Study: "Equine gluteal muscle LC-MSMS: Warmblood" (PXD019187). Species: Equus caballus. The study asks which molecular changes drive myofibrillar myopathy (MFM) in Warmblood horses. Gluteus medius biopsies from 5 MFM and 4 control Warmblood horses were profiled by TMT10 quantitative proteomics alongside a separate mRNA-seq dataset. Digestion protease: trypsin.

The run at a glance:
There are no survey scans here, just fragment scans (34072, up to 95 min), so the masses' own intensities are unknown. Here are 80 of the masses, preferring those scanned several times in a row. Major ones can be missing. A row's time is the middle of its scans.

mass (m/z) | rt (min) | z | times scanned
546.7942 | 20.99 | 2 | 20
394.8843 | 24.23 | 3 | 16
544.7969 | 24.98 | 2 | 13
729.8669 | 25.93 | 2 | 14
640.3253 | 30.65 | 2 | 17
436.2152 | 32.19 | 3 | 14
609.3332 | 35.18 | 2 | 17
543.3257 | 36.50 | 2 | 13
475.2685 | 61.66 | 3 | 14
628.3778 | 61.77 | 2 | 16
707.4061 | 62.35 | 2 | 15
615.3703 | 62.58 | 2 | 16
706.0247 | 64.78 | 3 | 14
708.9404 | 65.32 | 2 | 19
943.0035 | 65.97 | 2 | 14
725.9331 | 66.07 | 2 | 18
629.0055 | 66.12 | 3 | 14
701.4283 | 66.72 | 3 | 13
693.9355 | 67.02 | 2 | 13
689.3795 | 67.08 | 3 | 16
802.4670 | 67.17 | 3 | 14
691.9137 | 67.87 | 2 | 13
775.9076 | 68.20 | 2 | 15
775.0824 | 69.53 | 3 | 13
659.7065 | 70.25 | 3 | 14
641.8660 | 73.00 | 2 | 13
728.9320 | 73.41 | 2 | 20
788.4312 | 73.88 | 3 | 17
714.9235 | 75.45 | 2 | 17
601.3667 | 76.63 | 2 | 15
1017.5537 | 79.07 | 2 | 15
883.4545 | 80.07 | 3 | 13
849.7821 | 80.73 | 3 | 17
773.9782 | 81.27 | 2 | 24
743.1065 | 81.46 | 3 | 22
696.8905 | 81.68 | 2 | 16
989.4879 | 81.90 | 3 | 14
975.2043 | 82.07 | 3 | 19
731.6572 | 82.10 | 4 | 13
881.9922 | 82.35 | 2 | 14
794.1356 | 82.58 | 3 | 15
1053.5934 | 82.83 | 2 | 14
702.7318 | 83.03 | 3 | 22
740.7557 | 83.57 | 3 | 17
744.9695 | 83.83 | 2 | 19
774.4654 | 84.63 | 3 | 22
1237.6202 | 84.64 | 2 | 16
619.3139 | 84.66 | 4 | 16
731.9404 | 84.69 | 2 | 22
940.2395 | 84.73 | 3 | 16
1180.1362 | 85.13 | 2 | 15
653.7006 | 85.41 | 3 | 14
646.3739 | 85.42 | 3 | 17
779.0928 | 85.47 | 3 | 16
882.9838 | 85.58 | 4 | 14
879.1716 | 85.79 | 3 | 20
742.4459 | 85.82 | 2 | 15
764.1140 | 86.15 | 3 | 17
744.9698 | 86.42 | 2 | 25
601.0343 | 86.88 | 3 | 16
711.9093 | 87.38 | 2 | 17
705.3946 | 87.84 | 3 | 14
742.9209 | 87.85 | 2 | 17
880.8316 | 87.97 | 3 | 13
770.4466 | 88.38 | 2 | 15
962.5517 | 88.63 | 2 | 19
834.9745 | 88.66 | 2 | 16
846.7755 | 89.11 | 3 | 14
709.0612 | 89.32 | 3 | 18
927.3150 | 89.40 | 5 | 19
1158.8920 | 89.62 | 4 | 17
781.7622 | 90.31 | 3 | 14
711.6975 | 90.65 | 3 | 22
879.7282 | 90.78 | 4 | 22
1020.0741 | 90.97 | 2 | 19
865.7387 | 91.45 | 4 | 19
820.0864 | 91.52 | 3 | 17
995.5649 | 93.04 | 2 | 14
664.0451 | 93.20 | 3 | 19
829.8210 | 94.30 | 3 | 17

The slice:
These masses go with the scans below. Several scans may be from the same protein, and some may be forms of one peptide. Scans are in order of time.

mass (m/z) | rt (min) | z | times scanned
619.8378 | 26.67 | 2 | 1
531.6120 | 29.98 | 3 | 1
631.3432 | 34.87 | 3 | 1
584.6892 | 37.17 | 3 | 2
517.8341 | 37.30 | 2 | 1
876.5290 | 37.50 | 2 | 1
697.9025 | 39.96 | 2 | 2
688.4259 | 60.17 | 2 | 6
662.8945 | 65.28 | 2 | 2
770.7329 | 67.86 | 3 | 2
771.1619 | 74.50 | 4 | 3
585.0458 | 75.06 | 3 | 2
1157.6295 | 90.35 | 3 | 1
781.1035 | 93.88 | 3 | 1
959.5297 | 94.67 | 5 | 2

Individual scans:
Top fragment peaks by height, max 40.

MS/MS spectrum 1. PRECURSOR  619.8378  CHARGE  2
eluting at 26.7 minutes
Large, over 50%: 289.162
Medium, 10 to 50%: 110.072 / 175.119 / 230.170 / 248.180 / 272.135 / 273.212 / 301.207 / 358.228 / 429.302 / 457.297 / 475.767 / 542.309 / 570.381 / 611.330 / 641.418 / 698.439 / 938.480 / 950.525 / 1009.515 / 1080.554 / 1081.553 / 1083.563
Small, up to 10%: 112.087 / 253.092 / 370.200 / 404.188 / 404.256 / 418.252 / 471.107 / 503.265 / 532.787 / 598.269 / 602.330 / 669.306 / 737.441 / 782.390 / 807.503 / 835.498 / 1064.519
Likeliest peptide: [TMT6plex]-AGVLAGHDNR - almost certain
From: G protein subunit beta 1 (GNB1, A0A3Q2LQH7)
Peak assignments:
  110.07 imm. H
  112.09 imm. R-NH3
  175.12 y1
  230.17 whole tag
  253.09 internal-HD
  272.14 y2-NH3
  273.21 a1
  289.16 y2
  301.21 b1
  358.23 b2
  404.19 y3
  418.25 b7^2
  429.30 a3
  457.30 b3
  475.77 b8^2
  532.79 b9^2
  570.38 b4
  598.27 y5
  611.33 prec-NH3^2
  641.42 b5
  669.31 y6
  698.44 b6
  782.39 y7
  807.50 a7
  835.50 b7
  938.48 y9
  950.53 b8

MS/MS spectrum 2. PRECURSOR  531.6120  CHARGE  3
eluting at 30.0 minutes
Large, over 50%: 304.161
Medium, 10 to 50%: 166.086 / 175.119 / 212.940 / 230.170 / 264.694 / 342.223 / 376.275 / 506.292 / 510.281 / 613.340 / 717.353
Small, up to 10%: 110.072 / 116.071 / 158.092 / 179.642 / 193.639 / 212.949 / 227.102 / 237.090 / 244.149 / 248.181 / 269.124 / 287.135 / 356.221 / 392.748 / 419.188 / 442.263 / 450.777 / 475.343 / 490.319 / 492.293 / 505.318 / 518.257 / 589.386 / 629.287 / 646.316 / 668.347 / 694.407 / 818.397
Likeliest peptide: [TMT6plex]-RM[Oxidation]IETAQVDER - almost certain
From: Ras-related protein Rab-21 (RAB21, A0A9L0RCY4)
Peak assignments:
  158.09 y1-NH3
  175.12 y1
  193.64 b1^2
  230.17 whole tag
  287.14 y2-NH3
  304.16 y2
  419.19 y3
  510.28 prec-CH4SO^3
  518.26 y4
  629.29 y5-NH3
  646.32 y5
  717.35 y6
  818.40 y7

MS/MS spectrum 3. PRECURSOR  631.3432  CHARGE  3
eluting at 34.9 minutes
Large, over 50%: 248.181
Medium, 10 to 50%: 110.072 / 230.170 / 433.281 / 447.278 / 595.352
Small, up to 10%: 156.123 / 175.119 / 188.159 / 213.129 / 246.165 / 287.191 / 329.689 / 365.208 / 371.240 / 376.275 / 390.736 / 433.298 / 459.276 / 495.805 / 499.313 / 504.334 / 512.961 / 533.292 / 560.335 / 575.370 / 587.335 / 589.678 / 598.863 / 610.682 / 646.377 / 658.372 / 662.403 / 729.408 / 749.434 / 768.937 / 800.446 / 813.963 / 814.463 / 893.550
Likeliest peptide: [TMT6plex]-SAAQAAAQTNSSAAGK[TMT6plex] - almost certain
From: SERPINE1 mRNA binding protein 1 (SERBP1, A0A9L0T4W1)
Peak assignments:
  230.17 whole tag
  376.28 y1
  433.30 y2
  459.28 b3
  504.33 y3
  575.37 y4
  587.34 b4
  658.37 b5
  662.40 y5
  729.41 b6
  749.43 y6
  800.45 b7

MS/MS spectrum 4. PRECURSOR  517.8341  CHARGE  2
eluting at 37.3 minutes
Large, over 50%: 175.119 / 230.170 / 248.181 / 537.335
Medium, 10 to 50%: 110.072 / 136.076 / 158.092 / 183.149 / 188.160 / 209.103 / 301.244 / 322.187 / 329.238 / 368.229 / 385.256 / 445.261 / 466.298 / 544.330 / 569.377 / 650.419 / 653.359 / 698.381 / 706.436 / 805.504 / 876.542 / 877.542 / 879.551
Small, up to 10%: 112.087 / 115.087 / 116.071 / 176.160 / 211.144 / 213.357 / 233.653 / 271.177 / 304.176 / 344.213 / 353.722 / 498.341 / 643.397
Likeliest peptide: [TMT6plex]-VHAIPLR - almost certain
From: G protein subunit beta 1 (GNB1, A0A3Q2LQH7)
Peak assignments:
  110.07 imm. H
  112.09 imm. R-NH3
  158.09 y1-NH3
  175.12 y1
  183.15 internal-IP-CO
  209.10 internal-HA
  211.14 internal-IP
  230.17 whole tag
  271.18 y2-NH3
  301.24 a1
  322.19 internal-HAI
  329.24 b1
  353.72 y6^2
  368.23 y3-NH3
  385.26 y3
  466.30 b2
  498.34 y4
  537.34 b3
  569.38 y5
  650.42 b4
  706.44 y6

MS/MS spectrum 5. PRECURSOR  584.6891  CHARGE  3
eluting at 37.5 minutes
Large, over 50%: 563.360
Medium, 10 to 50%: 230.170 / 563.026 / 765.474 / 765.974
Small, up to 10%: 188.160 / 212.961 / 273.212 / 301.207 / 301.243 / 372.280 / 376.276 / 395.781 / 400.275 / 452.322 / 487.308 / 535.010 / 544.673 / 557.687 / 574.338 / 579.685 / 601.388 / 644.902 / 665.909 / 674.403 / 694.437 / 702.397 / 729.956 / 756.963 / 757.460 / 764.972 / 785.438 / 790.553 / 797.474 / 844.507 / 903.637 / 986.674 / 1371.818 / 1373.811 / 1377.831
Likeliest peptide: [TMT6plex]-AVSSQM[Oxidation]IGK[TMT6plex]K[TMT6plex] - almost certain
From: Succinate--CoA ligase [ADP-forming] subunit beta, mitochondrial (SUCLA2, F6ZY52)
Peak assignments:
  230.17 whole tag
  273.21 a1
  301.21 b1
  372.28 a2
  376.28 y1
  395.78 y3^2
  400.28 b2
  452.32 y4^2
  487.31 b3
  563.36 prec-CH4SO^3
  574.34 b4
  674.40 a5
  702.40 b5
  785.44 b6-CH4SO
  790.55 y3
  903.64 y4
  986.67 y5-CH4SO

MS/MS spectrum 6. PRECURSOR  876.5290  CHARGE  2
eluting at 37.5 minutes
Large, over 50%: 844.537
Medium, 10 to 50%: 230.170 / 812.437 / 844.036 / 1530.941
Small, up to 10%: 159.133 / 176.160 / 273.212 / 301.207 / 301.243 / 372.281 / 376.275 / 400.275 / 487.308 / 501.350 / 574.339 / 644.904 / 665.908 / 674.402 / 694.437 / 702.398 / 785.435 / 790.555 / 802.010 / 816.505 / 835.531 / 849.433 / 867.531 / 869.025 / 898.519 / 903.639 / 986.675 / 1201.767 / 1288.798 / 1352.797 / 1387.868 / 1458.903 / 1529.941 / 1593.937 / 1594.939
Same neutral mass as scan 5, in a different charge state and at about the same time. Recurring here: scan 5's b1, b2, b3, b4, b5, y1, y3 and y4.
Likeliest peptide: [TMT6plex]-AVSSQM[Oxidation]IGK[TMT6plex]K[TMT6plex] - almost certain
From: Succinate--CoA ligase [ADP-forming] subunit beta, mitochondrial (SUCLA2, F6ZY52)
Peak assignments:
  230.17 whole tag
  273.21 a1
  301.21 b1
  372.28 a2
  376.28 y1
  400.28 b2
  487.31 b3
  574.34 b4
  674.40 a5
  702.40 b5
  785.44 b6-CH4SO
  790.56 y3
  844.54 prec-CH4SO^2
  849.43 b6
  867.53 prec-H2O^2
  898.52 b7-CH4SO
  903.64 y4
  986.68 y5-CH4SO
  1201.77 y7-CH4SO
  1288.80 y8-CH4SO
  1352.80 y8
  1387.87 y9-CH4SO

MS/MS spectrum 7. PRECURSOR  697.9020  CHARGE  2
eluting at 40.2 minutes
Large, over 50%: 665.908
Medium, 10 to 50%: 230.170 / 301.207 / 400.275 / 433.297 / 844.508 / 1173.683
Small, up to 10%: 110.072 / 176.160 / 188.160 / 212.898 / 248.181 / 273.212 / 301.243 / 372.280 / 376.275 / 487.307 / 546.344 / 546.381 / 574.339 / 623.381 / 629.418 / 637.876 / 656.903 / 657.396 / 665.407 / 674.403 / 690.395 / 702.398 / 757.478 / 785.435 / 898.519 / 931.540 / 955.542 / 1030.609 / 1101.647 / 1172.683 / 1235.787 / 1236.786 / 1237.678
Relative to scan 6, this peptide measures about 357.25 Da lighter. Shared peaks include that scan's b1, b2, b3, b4, b5 and y1. Moved by the same mass: scan 6's y3 to 433.30 (y2 here), y4 to 546.38 (y3 here).
Likeliest peptide: [TMT6plex]-AVSSQM[Oxidation]IGK[TMT6plex] - almost certain
From: Succinate--CoA ligase [ADP-forming] subunit beta, mitochondrial (SUCLA2, F6ZY52)
Peak assignments:
  230.17 whole tag
  273.21 a1
  301.21 b1
  372.28 a2
  376.28 y1
  400.28 b2
  433.30 y2
  487.31 b3
  546.34 a4
  546.38 y3
  574.34 b4
  629.42 y4-CH4SO
  665.91 prec-CH4SO^2
  674.40 a5
  702.40 b5
  757.48 y5-CH4SO
  785.44 b6-CH4SO
  844.51 y6-CH4SO
  898.52 b7-CH4SO
  931.54 y7-CH4SO
  955.54 b8-CH4SO
  1030.61 y8-CH4SO

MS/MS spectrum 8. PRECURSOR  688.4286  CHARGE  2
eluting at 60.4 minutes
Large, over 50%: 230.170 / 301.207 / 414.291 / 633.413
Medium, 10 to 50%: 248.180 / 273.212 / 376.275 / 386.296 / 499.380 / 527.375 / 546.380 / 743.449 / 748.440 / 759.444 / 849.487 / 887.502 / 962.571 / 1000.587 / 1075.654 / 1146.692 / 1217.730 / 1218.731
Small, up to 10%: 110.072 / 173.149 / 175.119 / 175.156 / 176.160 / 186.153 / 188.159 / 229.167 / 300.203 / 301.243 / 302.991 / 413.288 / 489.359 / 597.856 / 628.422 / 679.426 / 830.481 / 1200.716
Likeliest peptide: [TMT6plex]-ALITDSGLK[TMT6plex] - almost certain
From: Succinate--CoA ligase [ADP-forming] subunit beta, mitochondrial (SUCLA2, F6ZY52)
Peak assignments:
  230.17 whole tag
  273.21 a1
  301.21 b1
  376.28 y1
  386.30 a2
  414.29 b2
  489.36 y2
  499.38 a3
  527.38 b3
  546.38 y3
  628.42 b4
  633.41 y4
  679.43 prec-H2O^2
  743.45 b5
  748.44 y5
  830.48 b6
  849.49 y6
  887.50 b7
  962.57 y7
  1000.59 b8
  1075.65 y8

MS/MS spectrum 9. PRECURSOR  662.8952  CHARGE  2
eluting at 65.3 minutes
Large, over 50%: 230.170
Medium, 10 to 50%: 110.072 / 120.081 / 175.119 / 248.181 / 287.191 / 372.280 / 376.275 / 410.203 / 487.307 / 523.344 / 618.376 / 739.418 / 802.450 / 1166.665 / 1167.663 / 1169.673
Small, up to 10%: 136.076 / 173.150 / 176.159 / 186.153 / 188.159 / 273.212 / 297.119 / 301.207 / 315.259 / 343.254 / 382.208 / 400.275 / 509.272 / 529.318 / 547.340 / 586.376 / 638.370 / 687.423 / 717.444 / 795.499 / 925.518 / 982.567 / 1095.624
Likeliest peptide: [TMT6plex]-GLSVTDFK[TMT6plex] - almost certain
From: Aminoacyl tRNA synthase complex-interacting multifunctional protein 2 (AIMP2, F7D5D9)
Peak assignments:
  120.08 imm. F
  230.17 whole tag
  287.19 b1
  372.28 a2
  376.28 y1
  400.28 b2
  487.31 b3
  523.34 y2
  586.38 b4
  638.37 y3
  687.42 b5
  739.42 y4
  802.45 b6
  925.52 y6

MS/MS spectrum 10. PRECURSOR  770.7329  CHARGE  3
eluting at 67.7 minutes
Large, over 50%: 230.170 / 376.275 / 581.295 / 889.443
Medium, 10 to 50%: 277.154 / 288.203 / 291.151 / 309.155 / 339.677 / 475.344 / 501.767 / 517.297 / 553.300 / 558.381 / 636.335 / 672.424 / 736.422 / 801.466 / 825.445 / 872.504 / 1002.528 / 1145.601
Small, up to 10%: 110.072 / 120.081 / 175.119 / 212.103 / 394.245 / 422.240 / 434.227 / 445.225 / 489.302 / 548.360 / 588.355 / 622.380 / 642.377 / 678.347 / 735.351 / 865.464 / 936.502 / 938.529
Likeliest peptide: [TMT6plex]-M[Oxidation]GFPPNIVDSAAENM[Oxidation]VK[TMT6plex] - almost certain
From: Succinate--CoA ligase [ADP-forming] subunit beta, mitochondrial (SUCLA2, F6ZY52)
Peak assignments:
  120.08 imm. F
  212.10 internal-PN
  230.17 whole tag
  309.16 internal-PPN
  376.28 y1
  422.24 internal-PPNI
  434.23 b2
  475.34 y2
  517.30 b3-CH4SO
  553.30 a3
  558.38 y3-CH4SO
  581.30 b3
  622.38 y3
  636.34 internal-PPNIVD
  672.42 y4-CH4SO
  678.35 b4
  736.42 y4
  801.47 y5-CH4SO
  825.45 b6-CH4SO
  865.46 y5
  872.50 y6-CH4SO
  889.44 b6
  936.50 y6
  938.53 b7-CH4SO
  1002.53 b7
  1145.60 y9-CH4SO

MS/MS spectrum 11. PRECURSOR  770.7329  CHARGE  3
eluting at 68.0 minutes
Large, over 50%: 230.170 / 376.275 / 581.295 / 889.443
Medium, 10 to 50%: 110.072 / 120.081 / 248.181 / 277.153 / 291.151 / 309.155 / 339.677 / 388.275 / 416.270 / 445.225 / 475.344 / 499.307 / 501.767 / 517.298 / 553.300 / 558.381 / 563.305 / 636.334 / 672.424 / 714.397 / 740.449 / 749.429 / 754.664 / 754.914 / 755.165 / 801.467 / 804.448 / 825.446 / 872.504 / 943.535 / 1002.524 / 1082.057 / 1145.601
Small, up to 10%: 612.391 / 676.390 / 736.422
Same precursor as scan 10 and at about the same time. Recurring here: scan 10's b3, b6, b7, y1, y2 and y4.
Likeliest peptide: [TMT6plex]-M[Oxidation]GFPPNIVDSAAENM[Oxidation]VK[TMT6plex] - highly likely
From: Succinate--CoA ligase [ADP-forming] subunit beta, mitochondrial (SUCLA2, F6ZY52)
Peak assignments:
  120.08 imm. F
  230.17 whole tag
  309.16 internal-PPN
  376.28 y1
  475.34 y2
  517.30 b3-CH4SO
  553.30 a3
  558.38 y3-CH4SO
  581.30 b3
  636.33 internal-PPNIVD
  672.42 y4-CH4SO
  736.42 y4
  801.47 y5-CH4SO
  825.45 b6-CH4SO
  872.50 y6-CH4SO
  889.44 b6
  943.54 y7-CH4SO
  1002.52 b7
  1145.60 y9-CH4SO

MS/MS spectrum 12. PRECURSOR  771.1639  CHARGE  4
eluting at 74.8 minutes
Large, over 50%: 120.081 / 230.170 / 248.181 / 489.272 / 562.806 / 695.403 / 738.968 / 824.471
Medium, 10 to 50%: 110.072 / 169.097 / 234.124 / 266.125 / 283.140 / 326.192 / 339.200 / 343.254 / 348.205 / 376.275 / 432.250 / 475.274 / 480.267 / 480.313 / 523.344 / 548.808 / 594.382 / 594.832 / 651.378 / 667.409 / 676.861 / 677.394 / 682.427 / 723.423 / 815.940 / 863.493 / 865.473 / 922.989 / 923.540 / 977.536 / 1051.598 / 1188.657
Likeliest peptide: [TMT6plex]-LHGGTPANFLDVGGGATVHQVTEAFK[TMT6plex] - almost certain
From: Succinate--CoA ligase [ADP-forming] subunit beta, mitochondrial (SUCLA2, F6ZY52)
Peak assignments:
  110.07 imm. H
  120.08 imm. F
  169.10 internal-PA
  230.17 whole tag
  266.13 internal-HQ
  283.14 internal-PAN
  339.20 b5-H2O^2
  343.25 b1
  348.21 b5^2
  376.28 y1
  432.25 b7^2
  480.27 b8-H2O^2
  480.31 b2
  489.27 b8^2
  523.34 y2
  562.81 b9^2
  594.38 y3
  594.83 y8^2
  667.41 a5
  676.86 b11^2
  677.39 b5-H2O
  695.40 b5
  723.42 y4
  815.94 y14^2
  824.47 y5
  863.49 b7
  865.47 y15^2
  922.99 y16^2
  923.54 y6
  977.54 b8
  1051.60 y7
  1188.66 y8

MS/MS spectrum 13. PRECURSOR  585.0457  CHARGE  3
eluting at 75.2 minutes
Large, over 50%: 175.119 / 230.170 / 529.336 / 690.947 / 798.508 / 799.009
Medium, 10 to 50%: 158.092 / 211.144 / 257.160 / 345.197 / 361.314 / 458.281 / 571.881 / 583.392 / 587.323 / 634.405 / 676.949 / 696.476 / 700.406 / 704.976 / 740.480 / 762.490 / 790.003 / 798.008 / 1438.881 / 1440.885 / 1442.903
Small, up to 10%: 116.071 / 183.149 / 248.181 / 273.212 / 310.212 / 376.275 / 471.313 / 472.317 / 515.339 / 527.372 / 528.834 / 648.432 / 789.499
Likeliest peptide: [TMT6plex]-DLEIK[TMT6plex]IPIVVR - almost certain
From: Succinate--CoA ligase [ADP-forming] subunit beta, mitochondrial (SUCLA2, F6ZY52)
Peak assignments:
  158.09 y1-NH3
  175.12 y1
  183.15 internal-IP-CO
  211.14 internal-IP
  230.17 whole tag
  257.16 y2-NH3
  310.21 internal-PIV
  345.20 b1
  458.28 b2
  527.37 y7^2
  529.34 b5^2
  583.39 y5
  587.32 b3
  634.41 b7^2
  648.43 y9^2
  690.95 b8^2
  696.48 y6
  700.41 b4
  704.98 y10^2
  740.48 b9^2

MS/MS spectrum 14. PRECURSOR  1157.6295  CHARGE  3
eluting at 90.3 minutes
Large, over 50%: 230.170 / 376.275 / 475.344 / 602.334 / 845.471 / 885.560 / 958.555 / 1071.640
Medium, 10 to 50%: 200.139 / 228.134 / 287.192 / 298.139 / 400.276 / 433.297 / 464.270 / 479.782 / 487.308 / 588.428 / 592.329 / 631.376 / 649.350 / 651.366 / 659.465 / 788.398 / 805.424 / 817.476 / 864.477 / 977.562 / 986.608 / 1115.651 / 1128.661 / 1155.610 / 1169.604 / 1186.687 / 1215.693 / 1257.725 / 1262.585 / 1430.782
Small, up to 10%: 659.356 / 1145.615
Likeliest peptide: [TMT6plex]-SFQGPVLIGSSQGGVNIEDVAAETPEAIVK[TMT6plex] - almost certain
From: Succinate--CoA ligase [ADP-forming] subunit beta, mitochondrial (SUCLA2, F6ZY52)
Peak assignments:
  200.14 internal-NI-CO
  228.13 internal-NI
  230.17 whole tag
  298.14 internal-PEA
  376.28 y1
  464.27 b2
  475.34 y2
  588.43 y3
  592.33 b3
  649.35 b4
  659.47 y4
  817.48 a6
  845.47 b6
  885.56 y6
  958.56 b7
  986.61 y7
  1071.64 b8
  1115.65 y8
  1128.66 b9
  1186.69 y9
  1215.69 b10
  1257.73 y10
  1430.78 b12

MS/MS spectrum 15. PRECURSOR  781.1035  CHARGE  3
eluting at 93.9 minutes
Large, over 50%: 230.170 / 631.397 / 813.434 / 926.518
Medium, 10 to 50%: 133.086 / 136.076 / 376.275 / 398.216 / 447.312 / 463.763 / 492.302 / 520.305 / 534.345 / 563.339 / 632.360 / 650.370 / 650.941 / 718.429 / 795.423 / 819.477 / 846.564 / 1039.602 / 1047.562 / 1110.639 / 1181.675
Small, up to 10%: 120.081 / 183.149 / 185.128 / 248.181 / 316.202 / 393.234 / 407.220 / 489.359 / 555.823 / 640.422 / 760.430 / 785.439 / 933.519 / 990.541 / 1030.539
Likeliest peptide: [TMT6plex]-YVASYLLAALGGNTSPSAK[TMT6plex] - almost certain
From: Large ribosomal subunit protein P2 (RPLP2, H9GZL8)
Peak assignments:
  136.08 imm. Y
  185.13 internal-LA
  230.17 whole tag
  316.20 y4^2
  376.28 y1
  393.23 b1
  447.31 y2
  492.30 b2
  534.35 y3
  563.34 b3
  631.40 y4
  632.36 b4-H2O
  650.37 b4
  718.43 y5
  785.44 a5
  795.42 b5-H2O
  813.43 b5
  819.48 y6
  926.52 b6
  933.52 y7
  990.54 y8
  1030.54 y9-NH3
  1039.60 b7
  1047.56 y9
  1110.64 b8
  1181.68 b9

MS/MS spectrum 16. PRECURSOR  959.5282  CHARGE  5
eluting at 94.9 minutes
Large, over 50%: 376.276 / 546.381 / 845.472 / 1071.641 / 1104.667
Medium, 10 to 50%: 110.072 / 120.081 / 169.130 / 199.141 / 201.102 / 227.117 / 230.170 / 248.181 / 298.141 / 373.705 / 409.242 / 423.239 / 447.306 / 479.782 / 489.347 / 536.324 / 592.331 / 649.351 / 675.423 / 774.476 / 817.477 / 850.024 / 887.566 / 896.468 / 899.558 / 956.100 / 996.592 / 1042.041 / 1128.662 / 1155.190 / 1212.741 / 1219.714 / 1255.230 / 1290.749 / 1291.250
Relative to scan 14, this peptide measures about 1322.74 Da heavier. Shared peaks include that scan's b3, b4, b6, b8, b9 and y1.
Likeliest peptide: [TMT6plex]-SFQGPVLIGSSQGGVNIEDVAAETPEAIVK[TMT6plex]EPIDIVEGIK[TMT6plex] - highly likely
From: Succinate--CoA ligase [ADP-forming] subunit beta, mitochondrial (SUCLA2, F6ZY52)
Peak assignments:
  120.08 imm. F
  230.17 whole tag
  298.14 internal-PEA
  376.28 y1
  546.38 y3
  592.33 b3
  649.35 b4
  675.42 y4
  817.48 a6
  845.47 b6
  850.02 y11^2
  899.56 y12^2
  956.10 y13^2
  1071.64 b8
  1104.67 y16^2
  1128.66 b9
  1155.19 y17^2
  1212.74 y9
  1219.71 y18^2
  1255.23 y19^2
  1290.75 y20^2
  1291.25 y20^2 isotope

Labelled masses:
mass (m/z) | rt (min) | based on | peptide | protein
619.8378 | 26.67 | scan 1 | [TMT6plex]-AGVLAGHDNR | GNB1
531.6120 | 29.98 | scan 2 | [TMT6plex]-RM[Oxidation]IETAQVDER | RAB21
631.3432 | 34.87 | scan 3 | [TMT6plex]-SAAQAAAQTNSSAAGK[TMT6plex] | SERBP1
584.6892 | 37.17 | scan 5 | [TMT6plex]-AVSSQM[Oxidation]IGK[TMT6plex]K[TMT6plex] | SUCLA2
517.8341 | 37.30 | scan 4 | [TMT6plex]-VHAIPLR | GNB1
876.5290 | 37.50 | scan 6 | [TMT6plex]-AVSSQM[Oxidation]IGK[TMT6plex]K[TMT6plex] | SUCLA2
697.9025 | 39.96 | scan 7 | [TMT6plex]-AVSSQM[Oxidation]IGK[TMT6plex] | SUCLA2
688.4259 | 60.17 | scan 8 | [TMT6plex]-ALITDSGLK[TMT6plex] | SUCLA2
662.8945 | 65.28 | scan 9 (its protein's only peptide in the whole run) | [TMT6plex]-GLSVTDFK[TMT6plex] | AIMP2 (rests on one peptide)
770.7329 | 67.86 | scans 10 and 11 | [TMT6plex]-M[Oxidation]GFPPNIVDSAAENM[Oxidation]VK[TMT6plex] | SUCLA2
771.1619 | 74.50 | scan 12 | [TMT6plex]-LHGGTPANFLDVGGGATVHQVTEAFK[TMT6plex] | SUCLA2
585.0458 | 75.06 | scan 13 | [TMT6plex]-DLEIK[TMT6plex]IPIVVR | SUCLA2
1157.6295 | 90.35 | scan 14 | [TMT6plex]-SFQGPVLIGSSQGGVNIEDVAAETPEAIVK[TMT6plex] | SUCLA2
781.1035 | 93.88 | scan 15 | [TMT6plex]-YVASYLLAALGGNTSPSAK[TMT6plex] | RPLP2
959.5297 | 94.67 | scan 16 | [TMT6plex]-SFQGPVLIGSSQGGVNIEDVAAETPEAIVK[TMT6plex]EPIDIVEGIK[TMT6plex] | SUCLA2

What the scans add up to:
- Scans 1 and 4: 2 peptides of G protein subunit beta 1 (GNB1, A0A3Q2LQH7). These scans cover residues 110-116 and 325-334 of its 360 residues.
- Scans 5, 6, 7, 8, 10, 11, 12, 13, 14 and 16: 8 peptides of Succinate--CoA ligase [ADP-forming] subunit beta, mitochondrial (SUCLA2, F6ZY52). These scans cover residues 130-139, 176-215, 226-242, 337-362, 397-407 and 418-426 of its 500 residues.